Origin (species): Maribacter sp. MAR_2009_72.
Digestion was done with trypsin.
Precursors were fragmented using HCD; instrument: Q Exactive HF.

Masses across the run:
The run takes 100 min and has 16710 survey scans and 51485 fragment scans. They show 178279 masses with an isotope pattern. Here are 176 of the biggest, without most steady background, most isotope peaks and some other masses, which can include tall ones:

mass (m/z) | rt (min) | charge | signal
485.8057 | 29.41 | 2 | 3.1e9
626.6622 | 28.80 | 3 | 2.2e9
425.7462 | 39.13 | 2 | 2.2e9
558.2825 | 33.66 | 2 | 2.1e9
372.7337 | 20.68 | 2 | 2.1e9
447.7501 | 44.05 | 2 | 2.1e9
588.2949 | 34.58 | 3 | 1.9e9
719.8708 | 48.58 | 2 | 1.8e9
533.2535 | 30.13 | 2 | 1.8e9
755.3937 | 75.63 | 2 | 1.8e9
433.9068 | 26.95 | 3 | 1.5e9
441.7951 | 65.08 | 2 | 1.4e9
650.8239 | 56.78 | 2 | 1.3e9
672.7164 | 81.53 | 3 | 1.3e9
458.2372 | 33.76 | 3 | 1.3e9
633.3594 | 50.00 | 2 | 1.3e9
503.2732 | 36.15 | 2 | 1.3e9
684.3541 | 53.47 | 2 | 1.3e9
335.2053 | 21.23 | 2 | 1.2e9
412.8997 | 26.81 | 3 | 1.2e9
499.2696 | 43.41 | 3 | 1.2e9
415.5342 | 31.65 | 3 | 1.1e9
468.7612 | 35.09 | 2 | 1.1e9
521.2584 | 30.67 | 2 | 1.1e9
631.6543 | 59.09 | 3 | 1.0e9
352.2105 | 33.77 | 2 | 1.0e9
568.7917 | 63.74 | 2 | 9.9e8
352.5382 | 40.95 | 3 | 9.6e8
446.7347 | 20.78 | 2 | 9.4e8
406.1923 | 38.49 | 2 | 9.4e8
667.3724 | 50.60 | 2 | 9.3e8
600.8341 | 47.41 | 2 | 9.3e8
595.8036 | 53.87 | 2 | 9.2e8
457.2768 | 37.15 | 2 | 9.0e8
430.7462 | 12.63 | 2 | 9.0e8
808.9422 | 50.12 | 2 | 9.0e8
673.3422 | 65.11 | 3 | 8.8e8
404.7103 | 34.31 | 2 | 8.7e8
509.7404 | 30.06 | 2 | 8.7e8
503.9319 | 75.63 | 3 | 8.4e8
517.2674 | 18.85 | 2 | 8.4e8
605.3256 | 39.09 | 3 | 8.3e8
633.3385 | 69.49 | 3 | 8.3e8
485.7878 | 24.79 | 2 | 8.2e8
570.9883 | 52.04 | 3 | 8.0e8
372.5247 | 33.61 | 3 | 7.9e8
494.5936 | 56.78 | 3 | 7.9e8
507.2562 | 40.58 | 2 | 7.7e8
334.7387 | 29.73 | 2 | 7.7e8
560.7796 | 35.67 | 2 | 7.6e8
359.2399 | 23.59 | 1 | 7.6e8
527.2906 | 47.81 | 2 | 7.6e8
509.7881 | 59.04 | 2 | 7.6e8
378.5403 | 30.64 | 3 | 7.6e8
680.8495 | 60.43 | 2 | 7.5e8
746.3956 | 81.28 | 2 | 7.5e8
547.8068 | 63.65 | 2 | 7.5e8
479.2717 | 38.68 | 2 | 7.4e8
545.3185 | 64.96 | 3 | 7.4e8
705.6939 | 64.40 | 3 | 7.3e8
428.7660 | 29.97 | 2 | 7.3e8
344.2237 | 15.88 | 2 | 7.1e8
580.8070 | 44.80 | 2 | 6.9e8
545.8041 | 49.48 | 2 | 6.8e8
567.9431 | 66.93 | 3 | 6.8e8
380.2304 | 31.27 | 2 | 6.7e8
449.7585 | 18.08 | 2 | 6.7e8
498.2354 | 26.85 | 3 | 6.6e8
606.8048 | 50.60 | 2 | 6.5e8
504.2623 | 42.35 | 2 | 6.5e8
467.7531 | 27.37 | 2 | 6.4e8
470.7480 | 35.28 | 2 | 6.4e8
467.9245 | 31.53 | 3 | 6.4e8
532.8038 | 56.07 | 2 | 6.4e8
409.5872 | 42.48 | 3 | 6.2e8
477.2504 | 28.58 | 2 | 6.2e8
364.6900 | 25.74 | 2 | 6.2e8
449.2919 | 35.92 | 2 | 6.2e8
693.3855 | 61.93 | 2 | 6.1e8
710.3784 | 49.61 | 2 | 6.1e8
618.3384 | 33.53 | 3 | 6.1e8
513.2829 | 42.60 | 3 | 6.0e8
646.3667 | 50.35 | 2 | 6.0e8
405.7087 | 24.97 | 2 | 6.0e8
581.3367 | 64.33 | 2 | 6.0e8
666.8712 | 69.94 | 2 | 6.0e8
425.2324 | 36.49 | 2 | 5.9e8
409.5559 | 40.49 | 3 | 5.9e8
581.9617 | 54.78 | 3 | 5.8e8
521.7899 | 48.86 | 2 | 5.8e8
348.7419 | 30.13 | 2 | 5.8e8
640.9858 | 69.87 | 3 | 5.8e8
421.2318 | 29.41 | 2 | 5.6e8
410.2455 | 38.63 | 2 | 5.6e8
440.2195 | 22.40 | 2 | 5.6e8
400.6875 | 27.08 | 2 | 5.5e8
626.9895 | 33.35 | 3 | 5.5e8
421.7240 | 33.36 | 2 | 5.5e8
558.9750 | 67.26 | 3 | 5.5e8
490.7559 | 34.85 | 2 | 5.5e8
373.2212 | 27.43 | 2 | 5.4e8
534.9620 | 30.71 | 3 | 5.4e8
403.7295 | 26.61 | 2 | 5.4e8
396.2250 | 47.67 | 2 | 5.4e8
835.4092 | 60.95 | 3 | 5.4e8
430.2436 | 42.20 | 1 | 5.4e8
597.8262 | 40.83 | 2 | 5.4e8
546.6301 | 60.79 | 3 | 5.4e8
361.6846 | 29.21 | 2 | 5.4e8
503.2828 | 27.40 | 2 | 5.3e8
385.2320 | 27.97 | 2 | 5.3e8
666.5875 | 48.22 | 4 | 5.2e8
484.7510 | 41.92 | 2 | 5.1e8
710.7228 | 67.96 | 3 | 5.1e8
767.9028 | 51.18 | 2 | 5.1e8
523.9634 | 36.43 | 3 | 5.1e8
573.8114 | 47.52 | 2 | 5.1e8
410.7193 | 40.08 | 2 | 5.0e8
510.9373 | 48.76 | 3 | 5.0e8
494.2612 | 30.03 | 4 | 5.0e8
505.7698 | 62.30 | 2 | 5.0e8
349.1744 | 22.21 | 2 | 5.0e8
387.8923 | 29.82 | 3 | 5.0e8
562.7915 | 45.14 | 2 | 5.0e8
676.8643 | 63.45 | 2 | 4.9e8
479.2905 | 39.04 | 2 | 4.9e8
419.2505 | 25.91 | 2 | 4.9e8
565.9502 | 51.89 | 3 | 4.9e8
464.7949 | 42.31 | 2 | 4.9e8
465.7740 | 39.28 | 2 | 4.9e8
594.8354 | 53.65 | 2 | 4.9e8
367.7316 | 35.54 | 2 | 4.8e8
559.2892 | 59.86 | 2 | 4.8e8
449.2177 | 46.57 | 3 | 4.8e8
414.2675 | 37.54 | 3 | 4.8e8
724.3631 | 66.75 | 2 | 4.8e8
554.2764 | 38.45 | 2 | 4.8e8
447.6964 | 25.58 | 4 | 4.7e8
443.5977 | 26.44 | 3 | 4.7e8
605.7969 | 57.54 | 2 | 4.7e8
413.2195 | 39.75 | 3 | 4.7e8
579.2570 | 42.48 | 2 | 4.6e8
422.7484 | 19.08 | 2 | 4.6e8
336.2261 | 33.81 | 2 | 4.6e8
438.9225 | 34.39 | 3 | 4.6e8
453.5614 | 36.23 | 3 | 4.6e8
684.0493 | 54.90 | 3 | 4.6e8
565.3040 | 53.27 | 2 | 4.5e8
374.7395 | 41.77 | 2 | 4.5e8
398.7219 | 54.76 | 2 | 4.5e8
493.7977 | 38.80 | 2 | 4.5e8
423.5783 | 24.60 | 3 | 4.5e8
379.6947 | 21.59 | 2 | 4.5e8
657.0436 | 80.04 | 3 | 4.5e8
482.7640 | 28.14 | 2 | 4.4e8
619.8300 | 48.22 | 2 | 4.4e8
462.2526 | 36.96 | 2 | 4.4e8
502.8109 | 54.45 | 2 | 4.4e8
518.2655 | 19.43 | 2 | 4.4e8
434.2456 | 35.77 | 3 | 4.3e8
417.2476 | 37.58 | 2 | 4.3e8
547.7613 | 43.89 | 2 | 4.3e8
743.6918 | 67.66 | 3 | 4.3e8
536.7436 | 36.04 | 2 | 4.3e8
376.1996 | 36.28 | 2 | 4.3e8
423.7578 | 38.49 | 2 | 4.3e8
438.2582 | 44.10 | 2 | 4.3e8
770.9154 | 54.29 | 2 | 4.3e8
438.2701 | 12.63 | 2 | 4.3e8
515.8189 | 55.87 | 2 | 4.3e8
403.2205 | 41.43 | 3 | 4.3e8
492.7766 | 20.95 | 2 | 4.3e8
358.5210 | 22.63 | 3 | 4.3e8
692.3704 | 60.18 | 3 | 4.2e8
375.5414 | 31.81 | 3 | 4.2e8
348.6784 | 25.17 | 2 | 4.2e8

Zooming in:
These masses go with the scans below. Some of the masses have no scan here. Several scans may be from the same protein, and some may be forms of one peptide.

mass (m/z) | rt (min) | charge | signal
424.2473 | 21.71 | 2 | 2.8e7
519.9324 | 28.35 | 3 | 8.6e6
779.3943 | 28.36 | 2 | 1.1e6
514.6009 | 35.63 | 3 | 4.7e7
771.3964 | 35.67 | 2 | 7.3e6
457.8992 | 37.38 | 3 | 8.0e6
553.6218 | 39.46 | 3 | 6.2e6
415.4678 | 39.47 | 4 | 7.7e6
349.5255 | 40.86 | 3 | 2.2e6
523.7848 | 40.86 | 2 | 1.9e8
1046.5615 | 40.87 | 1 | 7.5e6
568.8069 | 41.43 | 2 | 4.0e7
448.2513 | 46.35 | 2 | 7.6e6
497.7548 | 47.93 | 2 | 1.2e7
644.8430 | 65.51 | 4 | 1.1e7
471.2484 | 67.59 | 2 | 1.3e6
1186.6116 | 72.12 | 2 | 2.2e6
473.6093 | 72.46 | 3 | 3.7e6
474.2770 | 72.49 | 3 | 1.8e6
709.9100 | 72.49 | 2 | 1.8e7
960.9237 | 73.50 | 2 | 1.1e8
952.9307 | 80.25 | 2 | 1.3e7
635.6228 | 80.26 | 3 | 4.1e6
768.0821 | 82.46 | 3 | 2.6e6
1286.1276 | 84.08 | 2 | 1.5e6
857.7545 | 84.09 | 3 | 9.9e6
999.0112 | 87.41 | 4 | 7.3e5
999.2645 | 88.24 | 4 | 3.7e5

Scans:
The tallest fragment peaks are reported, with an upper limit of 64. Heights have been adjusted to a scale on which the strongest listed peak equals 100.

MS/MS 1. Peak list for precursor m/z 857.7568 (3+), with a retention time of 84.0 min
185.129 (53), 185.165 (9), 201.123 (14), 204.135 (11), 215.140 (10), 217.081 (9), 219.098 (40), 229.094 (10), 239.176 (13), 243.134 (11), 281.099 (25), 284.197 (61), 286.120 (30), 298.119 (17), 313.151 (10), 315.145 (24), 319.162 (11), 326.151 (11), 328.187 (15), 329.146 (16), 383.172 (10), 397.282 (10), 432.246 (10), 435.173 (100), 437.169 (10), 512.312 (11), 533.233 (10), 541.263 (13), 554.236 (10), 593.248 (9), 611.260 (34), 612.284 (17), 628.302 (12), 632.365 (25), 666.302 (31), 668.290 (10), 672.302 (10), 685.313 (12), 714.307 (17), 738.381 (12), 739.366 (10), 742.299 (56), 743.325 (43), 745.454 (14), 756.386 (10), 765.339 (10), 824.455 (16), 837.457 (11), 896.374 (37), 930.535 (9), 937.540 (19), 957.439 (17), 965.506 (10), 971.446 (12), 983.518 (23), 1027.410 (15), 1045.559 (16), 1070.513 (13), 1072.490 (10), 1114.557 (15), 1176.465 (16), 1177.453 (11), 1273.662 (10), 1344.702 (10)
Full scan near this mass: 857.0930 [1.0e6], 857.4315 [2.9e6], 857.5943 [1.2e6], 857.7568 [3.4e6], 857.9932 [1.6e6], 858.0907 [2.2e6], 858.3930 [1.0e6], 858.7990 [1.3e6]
Rank 1: AIVIDPSQLMADVDLENNVWQAE isolated at M+1
Estimated confidence: 0.85
Assignments:
* 284.197 = b(3)
* 185.129 = b(2)
* 219.098 = y(2)
* 937.540 = b(9)
* 824.455 = b(8)
* 329.146 = y(3)-H2O
* 512.312 = b(5)
* 533.233 = y(4)
* 397.282 = b(4)

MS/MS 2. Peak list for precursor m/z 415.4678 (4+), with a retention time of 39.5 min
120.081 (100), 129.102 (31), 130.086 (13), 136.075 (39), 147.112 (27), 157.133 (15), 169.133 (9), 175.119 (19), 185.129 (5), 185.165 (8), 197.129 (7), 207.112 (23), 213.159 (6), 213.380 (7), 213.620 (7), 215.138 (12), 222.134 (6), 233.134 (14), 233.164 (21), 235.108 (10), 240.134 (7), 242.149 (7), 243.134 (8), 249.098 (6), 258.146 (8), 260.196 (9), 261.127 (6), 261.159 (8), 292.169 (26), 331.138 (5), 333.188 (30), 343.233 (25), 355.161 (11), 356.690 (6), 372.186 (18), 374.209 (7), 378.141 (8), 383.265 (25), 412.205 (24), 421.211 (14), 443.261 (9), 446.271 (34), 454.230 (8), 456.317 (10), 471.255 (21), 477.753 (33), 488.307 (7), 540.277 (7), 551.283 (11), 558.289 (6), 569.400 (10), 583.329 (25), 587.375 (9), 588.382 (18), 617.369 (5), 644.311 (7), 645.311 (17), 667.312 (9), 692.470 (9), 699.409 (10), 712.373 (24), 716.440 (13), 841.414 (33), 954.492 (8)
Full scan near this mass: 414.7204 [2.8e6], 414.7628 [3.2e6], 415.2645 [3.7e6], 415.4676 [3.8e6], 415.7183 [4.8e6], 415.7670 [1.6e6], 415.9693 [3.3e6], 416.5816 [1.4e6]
Rank 1: KENVSFLEEHLSAR
Estimated confidence: 0.99
Assignments:
* 120.081 = Imm-F
* 446.271 = y(4)
* 477.753 = y(8)++
* 841.414 = y(7)
* 333.188 = y(3)
* 292.169 = y(5)++
* 583.329 = y(5)
* 412.205 = y(7)-H2O++
* 712.373 = y(6)
* 207.112 = internal SF-CO
* 471.255 = b(4)
* 233.164 = internal FL-CO
* 175.119 = y(1)
* 372.186 = b(3)
* 421.211 = y(7)++
* 215.138 = internal LE-CO
* 551.283 = y(9)++
* 355.161 = b(3)-NH3
* 235.108 = internal SF
* 443.261 = a(4)
* 454.230 = b(4)-NH3
* 261.159 = internal FL
* 243.134 = internal LE
* 258.146 = b(2)
* 954.492 = y(8)
* 540.277 = b(5)-H2O
* 240.134 = b(2)-H2O
* 356.690 = y(6)++
* 558.289 = b(5)

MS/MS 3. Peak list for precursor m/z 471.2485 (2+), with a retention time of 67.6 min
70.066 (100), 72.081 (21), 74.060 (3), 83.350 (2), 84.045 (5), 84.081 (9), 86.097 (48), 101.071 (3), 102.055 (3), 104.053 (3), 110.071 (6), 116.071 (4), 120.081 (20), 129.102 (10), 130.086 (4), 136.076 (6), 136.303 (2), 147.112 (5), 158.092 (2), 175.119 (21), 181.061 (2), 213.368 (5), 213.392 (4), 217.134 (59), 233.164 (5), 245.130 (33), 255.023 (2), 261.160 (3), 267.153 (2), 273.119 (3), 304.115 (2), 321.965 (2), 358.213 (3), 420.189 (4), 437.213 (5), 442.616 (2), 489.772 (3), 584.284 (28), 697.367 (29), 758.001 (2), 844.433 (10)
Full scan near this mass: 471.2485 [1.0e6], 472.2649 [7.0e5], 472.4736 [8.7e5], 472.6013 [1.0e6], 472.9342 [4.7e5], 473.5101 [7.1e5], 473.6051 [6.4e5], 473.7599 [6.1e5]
Rank 1: PFIFFDR
Estimated confidence: 0.98
Assignments:
* 70.066 = Imm-P
* 217.134 = a(2)
* 86.097 = Imm-L/I
* 245.130 = b(2)
* 697.367 = y(5)
* 584.284 = y(4)
* 175.119 = y(1)
* 120.081 = Imm-F
* 844.433 = y(6)
* 437.213 = y(3)
* 233.164 = internal FI-CO
* 420.189 = y(3)-NH3
* 273.119 = y(2)-NH3
* 358.213 = b(3)
* 261.160 = internal FI
* 158.092 = y(1)-NH3

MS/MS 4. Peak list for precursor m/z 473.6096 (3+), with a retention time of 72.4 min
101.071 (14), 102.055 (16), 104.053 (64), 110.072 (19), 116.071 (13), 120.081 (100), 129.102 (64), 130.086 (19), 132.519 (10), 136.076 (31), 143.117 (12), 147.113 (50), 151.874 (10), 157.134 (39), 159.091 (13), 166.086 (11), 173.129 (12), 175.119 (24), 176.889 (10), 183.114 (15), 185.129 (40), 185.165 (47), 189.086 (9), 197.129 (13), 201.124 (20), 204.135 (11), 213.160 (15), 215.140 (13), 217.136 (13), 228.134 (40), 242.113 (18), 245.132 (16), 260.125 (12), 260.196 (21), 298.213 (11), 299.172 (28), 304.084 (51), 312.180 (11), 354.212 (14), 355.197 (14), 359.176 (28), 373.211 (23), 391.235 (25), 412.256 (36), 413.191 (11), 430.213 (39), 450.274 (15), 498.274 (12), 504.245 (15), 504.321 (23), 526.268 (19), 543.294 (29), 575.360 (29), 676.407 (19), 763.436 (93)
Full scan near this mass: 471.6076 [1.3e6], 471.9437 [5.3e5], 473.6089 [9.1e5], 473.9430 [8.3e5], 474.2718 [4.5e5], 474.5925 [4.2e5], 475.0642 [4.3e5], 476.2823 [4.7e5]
Rank 1: LALNMISTALMIK
Estimated confidence: 0.99
Assignments:
* 763.436 = y(7)
* 104.053 = Imm-M
* 129.102 = y(1)-H2O
* 147.113 = y(1)
* 185.129 = b(2)
* 430.213 = internal ALNM
* 157.134 = a(2)
* 412.256 = b(4)
* 543.294 = b(5)
* 575.360 = y(5)
* 299.172 = internal ALN
* 359.176 = internal LNM
* 391.235 = y(3)
* 373.211 = internal ISTA
* 504.321 = y(4)
* 260.196 = y(2)
* 130.086 = y(1)-NH3
* 526.268 = b(5)-NH3
* 676.407 = y(6)
* 242.113 = internal STA-H2O
* 260.125 = internal STA
* 298.213 = b(3)

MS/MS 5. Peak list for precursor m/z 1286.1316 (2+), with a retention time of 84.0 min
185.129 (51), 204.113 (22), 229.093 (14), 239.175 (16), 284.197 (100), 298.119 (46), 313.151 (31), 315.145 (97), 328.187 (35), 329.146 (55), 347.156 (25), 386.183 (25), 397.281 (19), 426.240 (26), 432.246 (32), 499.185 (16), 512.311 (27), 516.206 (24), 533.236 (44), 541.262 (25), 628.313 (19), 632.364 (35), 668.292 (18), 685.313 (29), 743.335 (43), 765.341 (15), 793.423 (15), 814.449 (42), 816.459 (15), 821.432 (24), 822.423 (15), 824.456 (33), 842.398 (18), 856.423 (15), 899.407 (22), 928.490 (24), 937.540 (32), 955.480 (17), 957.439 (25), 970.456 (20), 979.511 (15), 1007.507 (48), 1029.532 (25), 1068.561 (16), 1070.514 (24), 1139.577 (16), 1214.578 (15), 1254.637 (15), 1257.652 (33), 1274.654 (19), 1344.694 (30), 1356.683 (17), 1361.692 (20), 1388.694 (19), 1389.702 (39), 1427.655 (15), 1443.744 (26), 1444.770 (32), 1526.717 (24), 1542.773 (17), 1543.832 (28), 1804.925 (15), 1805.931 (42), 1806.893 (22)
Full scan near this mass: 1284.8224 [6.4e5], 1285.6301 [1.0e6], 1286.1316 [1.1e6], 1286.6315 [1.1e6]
Rank 1: AIVIDPSQLMADVDLENNVWQAE isolated at M+1
Estimated confidence: 0.85
Assignments:
* 284.197 = b(3)
* 329.146 = y(3)-H2O
* 185.129 = b(2)
* 533.236 = y(4)
* 328.187 = internal VID
* 824.456 = b(8)
* 937.540 = b(9)
* 313.151 = internal PSQ
* 512.311 = b(5)
* 347.156 = y(3)
* 386.183 = internal WQA
* 516.206 = y(4)-NH3
* 1806.893 = b(17)-H2O
* 628.313 = internal PSQLMA
* 397.281 = b(4)
* 1254.637 = b(12)

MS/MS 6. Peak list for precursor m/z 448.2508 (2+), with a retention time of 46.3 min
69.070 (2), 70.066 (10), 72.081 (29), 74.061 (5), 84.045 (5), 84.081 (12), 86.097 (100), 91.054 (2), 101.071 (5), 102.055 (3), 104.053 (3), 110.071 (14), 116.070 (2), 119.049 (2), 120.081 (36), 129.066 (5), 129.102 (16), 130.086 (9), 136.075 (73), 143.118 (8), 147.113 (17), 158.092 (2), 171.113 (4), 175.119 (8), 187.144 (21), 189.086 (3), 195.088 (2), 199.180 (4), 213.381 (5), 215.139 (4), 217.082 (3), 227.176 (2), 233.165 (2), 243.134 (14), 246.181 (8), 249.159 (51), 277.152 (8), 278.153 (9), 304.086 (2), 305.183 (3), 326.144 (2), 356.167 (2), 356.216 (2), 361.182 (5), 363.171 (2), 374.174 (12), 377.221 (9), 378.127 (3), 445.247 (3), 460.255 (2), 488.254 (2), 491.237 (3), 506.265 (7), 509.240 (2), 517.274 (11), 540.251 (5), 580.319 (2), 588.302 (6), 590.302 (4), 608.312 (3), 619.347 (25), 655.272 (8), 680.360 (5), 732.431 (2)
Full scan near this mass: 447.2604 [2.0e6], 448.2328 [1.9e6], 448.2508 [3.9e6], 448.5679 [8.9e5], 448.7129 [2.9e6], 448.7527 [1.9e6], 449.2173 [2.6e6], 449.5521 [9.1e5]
Rank 1: YIIEMVK
Estimated confidence: 0.99
Assignments:
* 86.097 = Imm-L/I
* 136.075 = Imm-Y
* 249.159 = a(2)
* 72.081 = Imm-V
* 619.347 = y(5)
* 147.113 = y(1)
* 129.102 = y(1)-H2O
* 243.134 = internal IE
* 84.081 = Imm-K-NH3
* 374.174 = internal IEM
* 377.221 = y(3)
* 130.086 = y(1)-NH3
* 246.181 = y(2)
* 277.152 = b(2)
* 506.265 = y(4)
* 84.045 = Imm-E-H2O
* 199.180 = internal II-CO
* 215.139 = internal IE-CO
* 102.055 = Imm-E
* 104.053 = Imm-M
* 488.254 = y(4)-H2O
* 356.216 = internal IIE
* 732.431 = y(6)
* 227.176 = internal II

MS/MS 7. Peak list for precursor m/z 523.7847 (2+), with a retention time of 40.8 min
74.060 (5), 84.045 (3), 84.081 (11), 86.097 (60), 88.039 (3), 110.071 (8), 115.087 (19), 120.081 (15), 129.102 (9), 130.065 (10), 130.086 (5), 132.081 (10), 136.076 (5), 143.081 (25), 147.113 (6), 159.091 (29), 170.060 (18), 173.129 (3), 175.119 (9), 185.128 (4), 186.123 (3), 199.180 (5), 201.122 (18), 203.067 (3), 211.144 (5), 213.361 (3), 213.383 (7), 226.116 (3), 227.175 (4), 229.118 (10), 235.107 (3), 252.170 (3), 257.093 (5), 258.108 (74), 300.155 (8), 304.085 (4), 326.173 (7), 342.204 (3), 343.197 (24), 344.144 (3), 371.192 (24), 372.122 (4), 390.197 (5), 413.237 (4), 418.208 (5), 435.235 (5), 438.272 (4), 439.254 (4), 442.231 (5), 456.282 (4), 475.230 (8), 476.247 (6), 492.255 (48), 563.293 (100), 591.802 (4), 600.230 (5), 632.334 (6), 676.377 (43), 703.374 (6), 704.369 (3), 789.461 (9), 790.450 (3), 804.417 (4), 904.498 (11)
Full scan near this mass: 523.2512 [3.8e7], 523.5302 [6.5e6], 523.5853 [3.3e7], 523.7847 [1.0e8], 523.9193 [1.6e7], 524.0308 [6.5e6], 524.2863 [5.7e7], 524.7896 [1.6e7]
Rank 1: AADLIAGPYR
Estimated confidence: 0.99
Assignments:
* 563.293 = y(5)
* 258.108 = b(3)
* 86.097 = Imm-L/I
* 492.255 = y(4)
* 676.377 = y(6)
* 143.081 = b(2)
* 371.192 = b(4)
* 343.197 = a(4)
* 115.087 = a(2)
* 201.122 = internal DL-CO
* 229.118 = internal DL
* 175.119 = y(1)
* 789.461 = y(7)
* 475.230 = y(4)-NH3
* 300.155 = internal ADL
* 199.180 = internal LI-CO
* 435.235 = y(3)
* 418.208 = y(3)-NH3
* 136.076 = Imm-Y
* 413.237 = internal ADLI
* 227.175 = internal LI
* 185.128 = internal IA
* 342.204 = internal DLI
* 226.116 = internal AGP
* 88.039 = Imm-D
Likely interfering peptide: WSDIDFTANKNEK/3 at m/z 523.25, with y(1) 147.113, y(3) 390.197, y(5) 632.334, y(6) 703.374, y(7) 804.417

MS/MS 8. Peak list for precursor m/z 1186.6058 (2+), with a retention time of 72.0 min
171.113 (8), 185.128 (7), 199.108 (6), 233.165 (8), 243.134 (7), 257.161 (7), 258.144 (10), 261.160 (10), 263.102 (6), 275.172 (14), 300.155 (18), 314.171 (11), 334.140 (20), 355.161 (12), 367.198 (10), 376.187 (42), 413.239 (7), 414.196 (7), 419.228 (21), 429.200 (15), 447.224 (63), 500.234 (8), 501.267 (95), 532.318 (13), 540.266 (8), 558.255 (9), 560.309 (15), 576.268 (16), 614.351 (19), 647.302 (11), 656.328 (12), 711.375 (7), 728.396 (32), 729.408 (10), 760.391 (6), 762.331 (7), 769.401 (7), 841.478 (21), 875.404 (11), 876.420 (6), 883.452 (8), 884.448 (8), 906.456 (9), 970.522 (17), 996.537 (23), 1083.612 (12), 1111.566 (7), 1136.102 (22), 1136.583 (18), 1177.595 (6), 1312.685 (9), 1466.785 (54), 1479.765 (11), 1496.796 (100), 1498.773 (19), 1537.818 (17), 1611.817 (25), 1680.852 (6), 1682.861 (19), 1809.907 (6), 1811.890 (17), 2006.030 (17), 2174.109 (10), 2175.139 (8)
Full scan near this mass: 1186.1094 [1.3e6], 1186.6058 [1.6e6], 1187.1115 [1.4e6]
Rank 1: IFDAIEADPSTQLEINLPEQK isolated at M+1
Estimated confidence: 0.99
Assignments:
* 1496.796 = y(13)
* 501.267 = y(4)
* 447.224 = b(4)
* 376.187 = b(3)
* 728.396 = y(6)
* 1611.817 = y(14)
* 841.478 = y(7)
* 419.228 = a(4)
* 334.140 = internal FDA
* 1682.861 = y(15)
* 614.351 = y(5)
* 300.155 = internal DAI
* 970.522 = y(8)
* 1811.890 = y(16)
* 429.200 = internal DAIE
* 560.309 = b(5)
* 275.172 = y(2)
* 656.328 = internal PSTQLE
* 1083.612 = y(9)
* 355.161 = internal PEQ
* 314.171 = internal AIE
* 1479.765 = y(13)-NH3
* 258.144 = y(2)-NH3
* 261.160 = b(2)
* 906.456 = y(16)++
* 233.165 = a(2)
* 257.161 = y(2)-H2O
* 243.134 = internal IE
* 414.196 = internal PSTQ
* 185.128 = internal AI
* 1177.595 = precursor-NH3++
* 263.102 = internal FD
* 760.391 = b(7)

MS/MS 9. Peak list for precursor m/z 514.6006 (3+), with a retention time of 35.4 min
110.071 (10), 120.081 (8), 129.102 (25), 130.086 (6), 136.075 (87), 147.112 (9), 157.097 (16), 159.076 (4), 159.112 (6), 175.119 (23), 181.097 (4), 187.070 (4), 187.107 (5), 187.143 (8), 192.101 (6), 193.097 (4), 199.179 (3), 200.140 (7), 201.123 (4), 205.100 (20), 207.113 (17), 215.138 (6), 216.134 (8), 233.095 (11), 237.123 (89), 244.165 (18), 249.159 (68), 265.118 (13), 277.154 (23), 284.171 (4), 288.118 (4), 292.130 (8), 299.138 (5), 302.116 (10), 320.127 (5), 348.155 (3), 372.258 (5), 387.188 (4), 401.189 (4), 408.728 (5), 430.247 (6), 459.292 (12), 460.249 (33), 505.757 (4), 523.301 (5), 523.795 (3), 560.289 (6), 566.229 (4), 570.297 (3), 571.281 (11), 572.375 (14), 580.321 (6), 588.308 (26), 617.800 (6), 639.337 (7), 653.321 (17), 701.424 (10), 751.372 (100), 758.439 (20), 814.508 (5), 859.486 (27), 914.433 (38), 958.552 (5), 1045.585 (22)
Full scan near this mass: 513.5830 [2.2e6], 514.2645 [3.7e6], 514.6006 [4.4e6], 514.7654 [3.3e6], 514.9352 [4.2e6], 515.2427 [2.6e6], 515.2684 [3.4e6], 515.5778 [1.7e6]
Rank 1: TYTMSVTGELSKPK
Estimated confidence: 0.99
Assignments:
* 237.123 = a(2)
* 136.075 = Imm-Y
* 859.486 = y(8)
* 129.102 = y(1)-H2O
* 1045.585 = y(10)
* 758.439 = y(7)
* 244.165 = y(2)
* 572.375 = y(5)
* 265.118 = b(2)
* 459.292 = y(4)
* 302.116 = internal TMS-H2O
* 701.424 = y(6)
* 147.112 = y(1)
* 639.337 = y(12)++
* 430.247 = y(8)++
* 130.086 = y(1)-NH3
* 958.552 = y(9)
* 320.127 = internal TMS
* 523.301 = y(10)++
* 372.258 = y(3)
* 387.188 = internal VTGE
* 288.118 = internal TGE
* 566.229 = b(5)-H2O
* 348.155 = b(3)-H2O

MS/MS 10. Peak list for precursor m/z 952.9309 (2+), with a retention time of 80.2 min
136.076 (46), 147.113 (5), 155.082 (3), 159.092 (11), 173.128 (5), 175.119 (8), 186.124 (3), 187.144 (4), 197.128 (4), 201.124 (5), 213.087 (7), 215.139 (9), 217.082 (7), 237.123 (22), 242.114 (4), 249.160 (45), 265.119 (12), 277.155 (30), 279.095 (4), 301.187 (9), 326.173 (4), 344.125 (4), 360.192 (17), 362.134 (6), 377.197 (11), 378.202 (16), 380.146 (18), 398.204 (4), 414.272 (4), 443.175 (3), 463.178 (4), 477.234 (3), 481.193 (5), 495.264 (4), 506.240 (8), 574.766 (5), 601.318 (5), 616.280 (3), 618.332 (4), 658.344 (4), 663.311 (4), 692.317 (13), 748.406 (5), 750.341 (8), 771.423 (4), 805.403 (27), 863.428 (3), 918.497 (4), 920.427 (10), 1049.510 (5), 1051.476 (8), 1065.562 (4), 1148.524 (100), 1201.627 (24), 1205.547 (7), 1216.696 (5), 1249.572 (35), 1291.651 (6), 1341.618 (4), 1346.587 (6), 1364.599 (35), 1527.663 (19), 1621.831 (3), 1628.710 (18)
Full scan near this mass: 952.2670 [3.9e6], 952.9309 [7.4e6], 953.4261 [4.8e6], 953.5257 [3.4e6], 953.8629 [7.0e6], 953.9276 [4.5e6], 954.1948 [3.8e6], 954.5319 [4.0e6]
Rank 1: YLTYDTPMDLWEAMR
Estimated confidence: 0.99
Assignments:
* 1148.524 = y(9)
* 136.076 = Imm-Y
* 249.160 = a(2)
* 1249.572 = y(10)
* 1364.599 = y(11)
* 277.155 = b(2)
* 805.403 = y(6)
* 237.123 = internal TY-CO
* 1527.663 = y(12)
* 380.146 = internal TYD
* 1628.710 = y(13)
* 360.192 = b(3)-H2O
* 378.202 = b(3)
* 692.317 = y(5)
* 265.119 = internal TY
* 377.197 = y(3)
* 159.092 = Imm-W
* 920.427 = y(7)
* 215.139 = internal LT
* 506.240 = y(4)
* 175.119 = y(1)
* 1051.476 = y(8)
* 217.082 = internal DT
* 1346.587 = y(11)-H2O
* 362.134 = internal TYD-H2O
* 574.766 = y(9)++
* 481.193 = internal TYDT
* 197.128 = internal LT-H2O
* 187.144 = internal LT-CO
* 616.280 = y(10)-H2O++

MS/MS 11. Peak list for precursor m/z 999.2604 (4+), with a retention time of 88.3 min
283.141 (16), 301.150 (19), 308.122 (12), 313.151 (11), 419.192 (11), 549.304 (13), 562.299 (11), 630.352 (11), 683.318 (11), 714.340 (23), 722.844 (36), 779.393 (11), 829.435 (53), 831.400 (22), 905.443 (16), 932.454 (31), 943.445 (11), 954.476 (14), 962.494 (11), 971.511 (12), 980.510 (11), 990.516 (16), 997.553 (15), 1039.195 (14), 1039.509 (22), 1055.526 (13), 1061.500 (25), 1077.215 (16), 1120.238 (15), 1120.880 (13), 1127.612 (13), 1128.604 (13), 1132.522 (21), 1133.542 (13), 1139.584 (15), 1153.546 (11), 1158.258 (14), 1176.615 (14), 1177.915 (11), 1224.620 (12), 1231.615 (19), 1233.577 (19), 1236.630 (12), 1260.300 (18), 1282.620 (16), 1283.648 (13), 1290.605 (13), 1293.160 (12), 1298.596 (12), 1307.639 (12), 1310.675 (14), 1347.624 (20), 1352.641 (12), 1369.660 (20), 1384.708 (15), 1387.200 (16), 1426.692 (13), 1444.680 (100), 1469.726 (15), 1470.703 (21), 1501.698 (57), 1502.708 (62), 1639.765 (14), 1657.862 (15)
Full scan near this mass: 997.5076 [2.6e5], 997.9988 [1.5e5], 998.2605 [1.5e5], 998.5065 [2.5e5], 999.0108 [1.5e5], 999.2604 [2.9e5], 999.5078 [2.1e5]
Rank 1: LVFPQILDAIQEDIKN[Deamidated]TVFSYIPNTAETSFYGMVK isolated at M+1
Estimated confidence: 0.50
Other candidates: LVFPQILDAIQ[Deamidated]EDIKNTVFSYIPNTAETSFYGMVK isolated at M+1 (0.15); LVFPQILDAIQEDIKNTVFSYIPNTAETSFYGMVK isolated at M+2 (0.15); LVFPQ[Deamidated]ILDAIQEDIKNTVFSYIPNTAETSFYGMVK isolated at M+1 (0.15)
Deamidation and a 13C precursor both add about 1 Da.
Assignments for the leading candidate:
* 1444.680 = y(13)
* 722.844 = y(13)++
* 932.454 = y(8)
* 1061.500 = y(9)
* 714.340 = y(13)-NH3++
* 831.400 = y(7)
* 1132.522 = y(10)
* 1347.624 = y(12)
* 1369.660 = y(24)-NH3++
* 1233.577 = y(11)
* 997.553 = b(9)
* 1639.765 = y(29)-NH3++
* 1426.692 = y(13)-H2O
* 1128.604 = b(20)-NH3++
* 313.151 = internal PNT
* 779.393 = y(14)++

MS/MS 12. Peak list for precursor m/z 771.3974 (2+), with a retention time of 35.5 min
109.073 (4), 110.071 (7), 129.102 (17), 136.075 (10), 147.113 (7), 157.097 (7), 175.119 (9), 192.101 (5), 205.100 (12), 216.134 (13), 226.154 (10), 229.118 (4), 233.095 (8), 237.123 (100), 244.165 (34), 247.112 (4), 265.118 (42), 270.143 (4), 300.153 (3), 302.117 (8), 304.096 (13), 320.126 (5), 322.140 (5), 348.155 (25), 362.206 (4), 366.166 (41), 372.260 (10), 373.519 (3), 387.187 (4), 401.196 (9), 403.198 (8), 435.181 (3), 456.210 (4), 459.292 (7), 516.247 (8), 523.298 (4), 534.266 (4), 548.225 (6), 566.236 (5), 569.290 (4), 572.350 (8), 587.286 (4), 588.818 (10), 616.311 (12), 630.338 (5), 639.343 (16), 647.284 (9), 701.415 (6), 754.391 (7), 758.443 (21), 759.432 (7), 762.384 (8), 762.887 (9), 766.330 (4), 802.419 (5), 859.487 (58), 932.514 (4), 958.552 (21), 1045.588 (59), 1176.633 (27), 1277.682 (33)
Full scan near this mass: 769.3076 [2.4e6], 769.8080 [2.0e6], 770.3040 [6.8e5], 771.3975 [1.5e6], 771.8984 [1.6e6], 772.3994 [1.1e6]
Same neutral mass as scan 9, at another charge and at about the same time. The peaks in common include scan 9's y(4), y(6), y(7), y(8), y(9), y(10), y(10)++ and y(12)++.
Rank 1: TYTMSVTGELSKPK
Estimated confidence: 0.99
Assignments:
* 237.123 = a(2)
* 1045.588 = y(10)
* 859.487 = y(8)
* 265.118 = b(2)
* 366.166 = b(3)
* 244.165 = y(2)
* 1277.682 = y(12)
* 1176.633 = y(11)
* 348.155 = b(3)-H2O
* 958.552 = y(9)
* 758.443 = y(7)
* 129.102 = y(1)-H2O
* 639.343 = y(12)++
* 216.134 = internal SK
* 205.100 = internal TM-CO
* 136.075 = Imm-Y
* 588.818 = y(11)++
* 226.154 = y(2)-H2O
* 372.260 = y(3)
* 762.887 = precursor-NH3++
* 233.095 = internal TM
* 302.117 = internal TMS-H2O
* 459.292 = y(4)
* 147.113 = y(1)
* 701.415 = y(6)
* 320.126 = internal TMS
* 630.338 = y(12)-H2O++
* 387.187 = internal VTGE
* 523.298 = y(10)++
* 300.153 = internal GEL

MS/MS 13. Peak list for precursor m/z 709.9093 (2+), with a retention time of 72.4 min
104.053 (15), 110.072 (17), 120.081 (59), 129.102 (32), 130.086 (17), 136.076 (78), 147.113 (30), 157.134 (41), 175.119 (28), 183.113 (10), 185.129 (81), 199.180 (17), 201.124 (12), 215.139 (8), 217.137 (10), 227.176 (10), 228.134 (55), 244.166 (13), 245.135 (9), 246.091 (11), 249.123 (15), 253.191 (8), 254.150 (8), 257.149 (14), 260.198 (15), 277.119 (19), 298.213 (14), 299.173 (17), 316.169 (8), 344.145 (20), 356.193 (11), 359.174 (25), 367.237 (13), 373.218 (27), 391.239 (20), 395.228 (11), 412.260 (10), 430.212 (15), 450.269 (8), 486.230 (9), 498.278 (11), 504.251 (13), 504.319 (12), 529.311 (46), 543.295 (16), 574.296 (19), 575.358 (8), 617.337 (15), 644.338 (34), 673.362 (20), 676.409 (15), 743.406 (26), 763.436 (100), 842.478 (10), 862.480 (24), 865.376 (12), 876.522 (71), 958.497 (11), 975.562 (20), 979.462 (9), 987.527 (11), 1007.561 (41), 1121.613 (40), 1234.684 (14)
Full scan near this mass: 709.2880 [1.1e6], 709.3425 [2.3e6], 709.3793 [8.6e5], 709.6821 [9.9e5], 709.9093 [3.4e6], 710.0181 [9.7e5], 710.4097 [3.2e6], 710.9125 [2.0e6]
The same neutral mass as scan 4, in a different charge state and at about the same time. Recurring here: that scan's b(5), y(1), y(2), y(3), y(4), y(5), y(6) and y(7).
Rank 1: LALNMISTALMIK
Estimated confidence: 0.99
Assignments:
* 763.436 = y(7)
* 185.129 = b(2)
* 876.522 = y(8)
* 228.134 = internal LN
* 1007.561 = y(9)
* 157.134 = a(2)
* 1121.613 = y(10)
* 129.102 = y(1)-H2O
* 147.113 = y(1)
* 373.218 = y(7)-H2O++
* 743.406 = b(7)
* 359.174 = internal LNM
* 391.239 = y(3)
* 130.086 = y(1)-NH3
* 299.173 = internal ALN
* 543.295 = b(5)
* 676.409 = y(6)
* 430.212 = internal ALNM
* 104.053 = Imm-M
* 260.198 = y(2)
* 298.213 = b(3)
* 1234.684 = y(11)
* 504.319 = y(4)
* 201.124 = internal IS
* 395.228 = b(4)-NH3
* 246.091 = internal NM
* 412.260 = b(4)
* 183.113 = internal IS-H2O
* 575.358 = y(5)
* 316.169 = internal ALM

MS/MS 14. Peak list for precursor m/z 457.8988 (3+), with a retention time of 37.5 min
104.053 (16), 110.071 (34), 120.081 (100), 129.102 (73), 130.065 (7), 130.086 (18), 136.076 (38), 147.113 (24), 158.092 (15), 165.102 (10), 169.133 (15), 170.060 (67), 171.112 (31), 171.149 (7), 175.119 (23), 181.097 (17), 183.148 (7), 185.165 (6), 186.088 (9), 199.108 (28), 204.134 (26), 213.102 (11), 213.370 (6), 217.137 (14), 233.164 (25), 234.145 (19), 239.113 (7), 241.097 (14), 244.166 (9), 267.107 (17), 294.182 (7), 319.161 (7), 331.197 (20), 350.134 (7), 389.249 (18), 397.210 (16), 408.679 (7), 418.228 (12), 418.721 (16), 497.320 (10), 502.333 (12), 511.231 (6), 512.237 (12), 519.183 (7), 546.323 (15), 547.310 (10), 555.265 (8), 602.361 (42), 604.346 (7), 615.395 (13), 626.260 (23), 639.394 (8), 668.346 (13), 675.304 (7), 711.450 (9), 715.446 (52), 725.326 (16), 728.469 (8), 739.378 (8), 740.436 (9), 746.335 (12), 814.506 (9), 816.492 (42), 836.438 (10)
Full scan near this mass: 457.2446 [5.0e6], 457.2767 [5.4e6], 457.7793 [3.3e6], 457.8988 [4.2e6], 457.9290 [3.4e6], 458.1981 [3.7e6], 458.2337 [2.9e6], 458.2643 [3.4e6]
Rank 1: FLMGSPALEHNR
Estimated confidence: 0.90
Assignments:
* 120.081 = Imm-F
* 110.071 = Imm-H
* 233.164 = a(2)
* 175.119 = y(1)
* 418.721 = y(7)++
* 104.053 = Imm-M
* 158.092 = y(1)-NH3
* 668.346 = y(5)
* 836.438 = y(7)
* 555.265 = y(4)
* 739.378 = y(6)
Likely interfering peptide: HEMLDVVKVDGK/3 at m/z 457.24, with y(1) 147.113, y(2) 204.134, b(2) 267.107, y(3) 319.161, y(4) 418.228, b(4) 511.231, y(5) 546.323, b(5) 626.260, b(6) 725.326

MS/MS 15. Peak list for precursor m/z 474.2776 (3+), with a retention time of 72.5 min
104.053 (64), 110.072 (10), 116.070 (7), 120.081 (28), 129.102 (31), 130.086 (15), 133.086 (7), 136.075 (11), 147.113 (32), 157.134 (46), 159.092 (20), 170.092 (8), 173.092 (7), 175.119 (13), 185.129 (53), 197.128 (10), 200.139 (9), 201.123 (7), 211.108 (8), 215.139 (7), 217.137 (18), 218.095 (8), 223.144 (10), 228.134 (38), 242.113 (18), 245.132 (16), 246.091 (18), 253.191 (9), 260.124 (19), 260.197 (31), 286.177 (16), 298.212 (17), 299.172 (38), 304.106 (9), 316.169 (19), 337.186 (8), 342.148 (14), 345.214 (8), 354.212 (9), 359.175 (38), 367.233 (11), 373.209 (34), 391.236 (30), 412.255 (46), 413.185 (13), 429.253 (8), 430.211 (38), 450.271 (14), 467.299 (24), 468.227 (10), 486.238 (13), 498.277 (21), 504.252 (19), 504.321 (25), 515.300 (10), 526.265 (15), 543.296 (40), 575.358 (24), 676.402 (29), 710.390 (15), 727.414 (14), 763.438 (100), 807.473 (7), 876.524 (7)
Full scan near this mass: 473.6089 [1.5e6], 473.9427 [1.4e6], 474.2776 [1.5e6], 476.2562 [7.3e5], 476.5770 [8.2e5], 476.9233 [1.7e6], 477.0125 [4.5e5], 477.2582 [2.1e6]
Rank 1: LALNMISTALMIK isolated at M+2
Estimated confidence: 0.99
Assignments:
* 763.438 = y(7)
* 104.053 = Imm-M
* 185.129 = b(2)
* 412.255 = b(4)
* 157.134 = a(2)
* 543.296 = b(5)
* 359.175 = internal LNM
* 430.211 = internal ALNM
* 228.134 = internal LN
* 299.172 = internal ALN
* 373.209 = internal ISTA
* 147.113 = y(1)
* 260.197 = y(2)
* 129.102 = y(1)-H2O
* 391.236 = y(3)
* 676.402 = y(6)
* 504.321 = y(4)
* 575.358 = y(5)
* 260.124 = internal STA
* 316.169 = internal ALM
* 242.113 = internal STA-H2O
* 246.091 = internal NM
* 217.137 = internal MI-CO
* 298.212 = b(3)
* 286.177 = internal TAL
* 245.132 = internal MI
* 130.086 = y(1)-NH3
* 526.265 = b(5)-NH3
* 515.300 = a(5)
* 200.139 = internal LN-CO
* 218.095 = internal NM-CO
* 429.253 = internal ALMI
* 876.524 = y(8)
* 173.092 = internal TA
* 201.123 = internal IS

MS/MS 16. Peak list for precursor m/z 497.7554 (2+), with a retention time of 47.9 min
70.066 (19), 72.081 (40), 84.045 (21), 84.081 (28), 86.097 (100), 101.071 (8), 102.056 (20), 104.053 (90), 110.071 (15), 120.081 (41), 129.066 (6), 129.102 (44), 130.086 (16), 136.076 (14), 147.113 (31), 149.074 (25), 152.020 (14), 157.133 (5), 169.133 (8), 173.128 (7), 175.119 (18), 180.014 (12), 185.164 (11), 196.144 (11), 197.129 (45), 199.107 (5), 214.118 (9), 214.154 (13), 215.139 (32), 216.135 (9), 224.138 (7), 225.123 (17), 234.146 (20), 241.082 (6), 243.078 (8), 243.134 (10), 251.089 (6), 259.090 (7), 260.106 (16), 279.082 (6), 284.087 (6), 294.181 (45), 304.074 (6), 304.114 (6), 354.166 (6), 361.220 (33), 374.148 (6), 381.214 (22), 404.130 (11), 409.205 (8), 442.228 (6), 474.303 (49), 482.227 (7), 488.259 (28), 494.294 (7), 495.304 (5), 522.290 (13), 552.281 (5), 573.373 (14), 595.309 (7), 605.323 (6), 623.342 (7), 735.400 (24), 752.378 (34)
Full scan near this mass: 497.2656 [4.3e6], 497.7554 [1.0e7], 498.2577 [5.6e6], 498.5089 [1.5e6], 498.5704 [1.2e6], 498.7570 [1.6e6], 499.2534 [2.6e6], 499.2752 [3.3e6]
Rank 1: MQNVLDFK
Estimated confidence: 0.99
Assignments:
* 86.097 = Imm-L/I
* 104.053 = Imm-M
* 294.181 = y(2)
* 129.102 = y(1)-H2O
* 120.081 = Imm-F
* 72.081 = Imm-V
* 147.113 = y(1)
* 84.081 = Imm-K-NH3
* 735.400 = y(6)
* 84.045 = Imm-Q-NH3
* 260.106 = b(2)
* 130.086 = y(1)-NH3
* 522.290 = y(4)
* 243.078 = b(2)-NH3
* 101.071 = Imm-Q
* 409.205 = y(3)
* 374.148 = b(3)
* 442.228 = internal NVLD

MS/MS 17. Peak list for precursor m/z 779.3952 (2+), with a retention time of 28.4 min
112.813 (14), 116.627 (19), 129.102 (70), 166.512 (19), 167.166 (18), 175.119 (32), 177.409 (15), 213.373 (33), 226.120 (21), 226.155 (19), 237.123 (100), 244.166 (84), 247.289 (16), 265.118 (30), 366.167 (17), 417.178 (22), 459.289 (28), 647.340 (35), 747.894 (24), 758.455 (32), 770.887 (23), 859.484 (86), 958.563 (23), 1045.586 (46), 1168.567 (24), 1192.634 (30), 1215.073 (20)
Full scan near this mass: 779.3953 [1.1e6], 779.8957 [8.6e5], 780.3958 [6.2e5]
Against scan 12, this peptide measures about 16.00 Da heavier. The peaks in common include that scan's b(2), b(3), y(2), y(4), y(7), y(8), y(9) and y(10). Moved by the same mass, divided by the ion's charge: scan 12's y(11) to 1192.634, y(12)++ to 647.340.
Rank 1: TYTM[Oxidation]SVTGELSKPK
Estimated confidence: 0.99
Assignments:
* 237.123 = a(2)
* 859.484 = y(8)
* 244.166 = y(2)
* 129.102 = y(1)-H2O
* 1045.586 = y(10)
* 647.340 = y(12)++
* 758.455 = y(7)
* 265.118 = b(2)
* 1192.634 = y(11)
* 459.289 = y(4)
* 770.887 = precursor-NH3++
* 958.563 = y(9)
* 226.155 = y(2)-H2O
* 366.167 = b(3)

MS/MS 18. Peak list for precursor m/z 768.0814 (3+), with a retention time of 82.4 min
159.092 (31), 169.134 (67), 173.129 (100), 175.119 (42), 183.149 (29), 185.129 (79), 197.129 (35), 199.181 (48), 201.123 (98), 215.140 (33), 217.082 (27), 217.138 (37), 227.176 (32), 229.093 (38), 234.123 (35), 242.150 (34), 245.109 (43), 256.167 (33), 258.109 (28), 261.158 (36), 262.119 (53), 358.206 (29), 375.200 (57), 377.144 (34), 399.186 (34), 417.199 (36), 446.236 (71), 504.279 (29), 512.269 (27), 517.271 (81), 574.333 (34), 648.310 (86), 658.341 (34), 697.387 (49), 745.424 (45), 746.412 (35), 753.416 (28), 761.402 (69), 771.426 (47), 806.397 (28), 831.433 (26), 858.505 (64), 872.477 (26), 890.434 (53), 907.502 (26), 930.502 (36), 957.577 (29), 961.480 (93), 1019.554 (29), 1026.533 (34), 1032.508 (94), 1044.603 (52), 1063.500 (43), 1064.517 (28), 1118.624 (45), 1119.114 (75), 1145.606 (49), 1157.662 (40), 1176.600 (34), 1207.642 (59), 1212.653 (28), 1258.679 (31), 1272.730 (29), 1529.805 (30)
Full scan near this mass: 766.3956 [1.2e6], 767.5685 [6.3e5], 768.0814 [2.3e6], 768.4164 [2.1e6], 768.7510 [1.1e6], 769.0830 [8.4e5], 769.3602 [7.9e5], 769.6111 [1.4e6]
Rank 1: SLSEIAGISSVLIAAELMAANNK
Estimated confidence: 0.99
Assignments:
* 173.129 = a(2)
* 201.123 = b(2)
* 1032.508 = y(10)
* 961.480 = y(9)
* 648.310 = y(6)
* 517.271 = y(5)
* 185.129 = internal IA
* 446.236 = y(4)
* 761.402 = y(7)
* 375.200 = y(3)
* 890.434 = y(8)
* 1145.606 = y(11)
* 199.181 = internal LI-CO
* 771.426 = b(8)
* 1157.662 = b(12)
* 229.093 = internal NN
* 261.158 = y(2)
* 417.199 = b(4)
* 658.341 = b(7)
* 1026.533 = b(11)-H2O
* 242.150 = internal IAG
* 399.186 = b(4)-H2O
* 256.167 = internal IAA
* 227.176 = internal LI
* 1258.679 = y(12)
* 753.416 = b(8)-H2O
* 512.269 = b(5)-H2O
* 217.082 = internal SE

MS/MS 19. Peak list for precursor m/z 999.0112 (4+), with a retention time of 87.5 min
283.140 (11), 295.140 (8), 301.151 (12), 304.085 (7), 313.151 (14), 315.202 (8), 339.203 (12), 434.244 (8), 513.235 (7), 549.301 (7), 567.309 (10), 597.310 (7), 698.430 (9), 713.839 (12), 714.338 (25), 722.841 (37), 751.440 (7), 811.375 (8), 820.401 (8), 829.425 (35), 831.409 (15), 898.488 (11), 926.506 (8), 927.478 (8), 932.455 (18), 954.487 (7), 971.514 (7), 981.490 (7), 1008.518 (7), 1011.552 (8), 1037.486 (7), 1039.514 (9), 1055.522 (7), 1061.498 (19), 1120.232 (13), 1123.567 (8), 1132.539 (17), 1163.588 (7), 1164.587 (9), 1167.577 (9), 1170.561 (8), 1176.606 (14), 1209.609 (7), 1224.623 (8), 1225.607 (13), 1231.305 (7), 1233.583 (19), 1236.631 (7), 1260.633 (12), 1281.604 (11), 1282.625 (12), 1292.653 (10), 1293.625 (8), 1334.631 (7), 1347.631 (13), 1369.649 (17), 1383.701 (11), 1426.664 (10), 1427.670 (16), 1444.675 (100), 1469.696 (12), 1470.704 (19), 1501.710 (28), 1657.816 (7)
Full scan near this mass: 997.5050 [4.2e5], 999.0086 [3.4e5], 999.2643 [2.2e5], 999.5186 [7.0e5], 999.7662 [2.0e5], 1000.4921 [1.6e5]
Rank 1: LVFPQILDAIQEDIKN[Deamidated]TVFSYIPNTAETSFYGMVK
Estimated confidence: 0.50
Other candidates: LVFPQILDAIQEDIKNTVFSYIPNTAETSFYGMVK isolated at M+1 (0.20); LVFPQILDAIQ[Deamidated]EDIKNTVFSYIPNTAETSFYGMVK (0.15)
Deamidation and a 13C precursor both add about 1 Da.
Assignments for the leading candidate:
* 1444.675 = y(13)
* 722.841 = y(13)++
* 714.338 = y(13)-NH3++
* 1061.498 = y(9)
* 1233.583 = y(11)
* 932.455 = y(8)
* 1132.539 = y(10)
* 1369.649 = y(24)-NH3++
* 1427.670 = y(13)-NH3
* 831.409 = y(7)
* 313.151 = internal PNT
* 1347.631 = y(12)
* 339.203 = internal PQI
* 713.839 = y(13)-H2O++
* 1426.664 = y(13)-H2O
* 698.430 = b(6)
* 434.244 = y(4)
* 295.140 = internal PNT-H2O
* 1011.552 = b(18)-NH3++
* 597.310 = y(5)
* 513.235 = internal PNTAE

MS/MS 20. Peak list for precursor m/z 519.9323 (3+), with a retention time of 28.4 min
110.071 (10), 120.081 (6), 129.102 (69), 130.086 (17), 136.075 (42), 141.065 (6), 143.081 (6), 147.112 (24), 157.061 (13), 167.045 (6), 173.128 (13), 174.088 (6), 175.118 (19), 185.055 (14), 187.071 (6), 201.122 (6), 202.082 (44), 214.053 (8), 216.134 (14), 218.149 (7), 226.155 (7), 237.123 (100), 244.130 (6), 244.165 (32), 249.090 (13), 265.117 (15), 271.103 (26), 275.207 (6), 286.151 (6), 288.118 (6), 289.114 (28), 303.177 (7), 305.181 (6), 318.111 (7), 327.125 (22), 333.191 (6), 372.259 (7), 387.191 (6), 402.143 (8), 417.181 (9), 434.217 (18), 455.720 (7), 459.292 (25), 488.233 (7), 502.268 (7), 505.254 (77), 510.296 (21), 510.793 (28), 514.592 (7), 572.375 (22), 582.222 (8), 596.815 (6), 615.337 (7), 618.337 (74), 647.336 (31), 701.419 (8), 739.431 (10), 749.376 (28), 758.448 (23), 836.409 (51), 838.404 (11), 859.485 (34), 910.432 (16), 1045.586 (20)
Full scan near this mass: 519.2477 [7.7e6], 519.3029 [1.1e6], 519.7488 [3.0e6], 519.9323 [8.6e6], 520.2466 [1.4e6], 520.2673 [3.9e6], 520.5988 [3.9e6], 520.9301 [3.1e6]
The same neutral mass as scan 17, in a different charge state and at about the same time. The peaks in common include scan 17's b(2), y(2), y(4), y(8), y(10) and y(12)++.
Rank 1: TYTM[Oxidation]SVTGELSKPK
Estimated confidence: 0.99
Assignments:
* 237.123 = a(2)
* 129.102 = y(1)-H2O
* 136.075 = Imm-Y
* 859.485 = y(8)
* 244.165 = y(2)
* 647.336 = y(12)++
* 459.292 = y(4)
* 147.112 = y(1)
* 572.375 = y(5)
* 1045.586 = y(10)
* 130.086 = y(1)-NH3
* 265.117 = b(2)
* 582.222 = b(5)-H2O
* 701.419 = y(6)
* 615.337 = y(12)-CH4SO++
* 226.155 = y(2)-H2O
* 372.259 = y(3)
* 288.118 = internal TGE
* 596.815 = y(11)++
Likely interfering peptide: SNSMIAMQR/2 at m/z 519.25, with y(1) 175.118, b(2) 202.082, b(3) 289.114, y(2) 303.177, y(3) 434.217, y(4) 505.254, y(5) 618.337, y(6) 749.376, y(7) 836.409

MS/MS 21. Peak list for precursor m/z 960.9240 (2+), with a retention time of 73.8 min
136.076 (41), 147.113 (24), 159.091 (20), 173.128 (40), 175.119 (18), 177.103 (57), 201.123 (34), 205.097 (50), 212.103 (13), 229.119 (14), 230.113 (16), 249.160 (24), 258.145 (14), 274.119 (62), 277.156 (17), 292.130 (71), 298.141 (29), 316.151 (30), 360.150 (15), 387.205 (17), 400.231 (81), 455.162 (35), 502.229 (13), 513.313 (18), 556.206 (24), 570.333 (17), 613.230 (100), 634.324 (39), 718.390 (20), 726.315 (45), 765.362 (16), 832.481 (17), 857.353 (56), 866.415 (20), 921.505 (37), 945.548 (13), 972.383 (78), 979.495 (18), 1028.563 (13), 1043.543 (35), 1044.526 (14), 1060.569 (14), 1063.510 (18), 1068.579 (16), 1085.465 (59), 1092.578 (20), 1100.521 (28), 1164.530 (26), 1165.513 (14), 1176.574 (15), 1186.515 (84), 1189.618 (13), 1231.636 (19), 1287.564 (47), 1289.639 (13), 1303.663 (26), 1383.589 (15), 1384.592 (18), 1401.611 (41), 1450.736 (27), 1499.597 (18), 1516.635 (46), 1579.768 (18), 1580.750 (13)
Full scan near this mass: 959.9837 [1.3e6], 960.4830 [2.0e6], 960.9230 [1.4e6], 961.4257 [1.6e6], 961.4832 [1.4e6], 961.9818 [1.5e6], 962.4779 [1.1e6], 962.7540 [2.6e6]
Rank 1: YLTYDTPM[Oxidation]DLWEAMR
Estimated confidence: 0.35
Other candidates: YLTYDTPMDLWEAM[Oxidation]R (0.25)
Positional isomers that this scan does not fully resolve.
Assignments for the leading candidate:
* 136.076 = Imm-Y
* 1100.521 = y(9)-CH4SO
* 1164.530 = y(9)
* 249.160 = a(2)
* 159.091 = Imm-W
* 175.119 = y(1)
* 277.156 = b(2)
Likely interfering peptide: GGWTDVDVIITMPSVM[Oxidation]GK/2 at m/z 961.47, with y(1) 147.113, y(6) 634.324, y(7) 765.362, y(8) 866.415, y(9) 979.495, y(10) 1092.578

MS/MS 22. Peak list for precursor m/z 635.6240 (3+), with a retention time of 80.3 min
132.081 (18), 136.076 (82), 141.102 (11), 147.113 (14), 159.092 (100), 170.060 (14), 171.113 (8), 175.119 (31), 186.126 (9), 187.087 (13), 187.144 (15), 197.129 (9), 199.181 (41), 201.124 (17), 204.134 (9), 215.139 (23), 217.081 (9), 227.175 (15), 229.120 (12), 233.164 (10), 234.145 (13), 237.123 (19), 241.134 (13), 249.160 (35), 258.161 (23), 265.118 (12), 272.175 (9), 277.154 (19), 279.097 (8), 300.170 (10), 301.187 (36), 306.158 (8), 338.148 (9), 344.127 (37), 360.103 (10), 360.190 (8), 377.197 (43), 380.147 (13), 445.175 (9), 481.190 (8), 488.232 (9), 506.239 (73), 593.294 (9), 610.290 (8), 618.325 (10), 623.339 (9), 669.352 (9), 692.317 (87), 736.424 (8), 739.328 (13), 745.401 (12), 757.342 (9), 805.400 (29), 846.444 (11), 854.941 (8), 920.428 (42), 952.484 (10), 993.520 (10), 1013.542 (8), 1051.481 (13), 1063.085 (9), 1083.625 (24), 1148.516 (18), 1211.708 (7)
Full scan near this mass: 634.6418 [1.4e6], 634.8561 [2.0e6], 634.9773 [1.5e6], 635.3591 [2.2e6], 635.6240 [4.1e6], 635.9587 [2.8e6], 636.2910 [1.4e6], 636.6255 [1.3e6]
Same neutral mass as scan 10, in a different charge state and at about the same time. Shared peaks include that scan's b(2), y(1), y(3), y(4), y(5), y(6), y(7) and y(9).
Rank 1: YLTYDTPMDLWEAMR
Estimated confidence: 0.99
Assignments:
* 159.092 = Imm-W
* 692.317 = y(5)
* 136.076 = Imm-Y
* 506.239 = y(4)
* 377.197 = y(3)
* 920.428 = y(7)
* 344.127 = internal PMD
* 249.160 = a(2)
* 175.119 = y(1)
* 805.400 = y(6)
* 215.139 = internal LT
* 237.123 = internal TY-CO
* 277.154 = b(2)
* 1148.516 = y(9)
* 201.124 = internal DL-CO
* 187.144 = internal LT-CO
* 739.328 = b(6)-H2O
* 380.147 = internal TYD
* 229.120 = internal DL
* 265.118 = internal TY
* 300.170 = internal LW
* 338.148 = y(5)-NH3++
* 197.129 = internal LT-H2O
* 445.175 = internal DTPM
* 757.342 = b(6)
* 272.175 = internal LW-CO
* 217.081 = internal DT
* 488.232 = y(4)-H2O
* 279.097 = internal YD
* 306.158 = y(2)
* 360.190 = b(3)-H2O
* 481.190 = internal TYDT

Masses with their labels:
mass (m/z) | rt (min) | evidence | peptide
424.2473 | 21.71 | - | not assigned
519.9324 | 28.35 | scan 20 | TYTM[Oxidation]SVTGELSKPK
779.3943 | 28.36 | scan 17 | TYTM[Oxidation]SVTGELSKPK
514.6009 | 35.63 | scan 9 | TYTMSVTGELSKPK
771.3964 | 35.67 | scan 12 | TYTMSVTGELSKPK
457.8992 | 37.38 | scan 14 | FLMGSPALEHNR
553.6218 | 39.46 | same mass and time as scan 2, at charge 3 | KENVSFLEEHLSAR
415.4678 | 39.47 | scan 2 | KENVSFLEEHLSAR
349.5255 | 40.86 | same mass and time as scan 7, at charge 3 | AADLIAGPYR
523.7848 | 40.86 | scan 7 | AADLIAGPYR
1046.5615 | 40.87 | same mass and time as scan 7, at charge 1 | AADLIAGPYR
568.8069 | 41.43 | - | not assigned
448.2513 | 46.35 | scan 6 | YIIEMVK
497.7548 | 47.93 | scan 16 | MQNVLDFK
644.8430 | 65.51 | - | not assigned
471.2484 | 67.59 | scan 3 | PFIFFDR
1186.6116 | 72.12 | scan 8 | IFDAIEADPSTQLEINLPEQK isolated at M+1
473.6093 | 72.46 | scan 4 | LALNMISTALMIK
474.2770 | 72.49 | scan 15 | LALNMISTALMIK isolated at M+2
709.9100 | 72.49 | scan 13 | LALNMISTALMIK
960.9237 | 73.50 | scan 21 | YLTYDTPM[Oxidation]DLWEAMR (only a guess)
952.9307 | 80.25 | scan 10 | YLTYDTPMDLWEAMR
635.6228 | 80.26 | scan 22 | YLTYDTPMDLWEAMR
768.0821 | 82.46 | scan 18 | SLSEIAGISSVLIAAELMAANNK
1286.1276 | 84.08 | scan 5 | AIVIDPSQLMADVDLENNVWQAE isolated at M+1
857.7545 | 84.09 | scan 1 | AIVIDPSQLMADVDLENNVWQAE isolated at M+1
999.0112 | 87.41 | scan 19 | LVFPQILDAIQEDIKN[Deamidated]TVFSYIPNTAETSFYGMVK (uncertain)
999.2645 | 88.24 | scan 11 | LVFPQILDAIQEDIKN[Deamidated]TVFSYIPNTAETSFYGMVK isolated at M+1 (uncertain)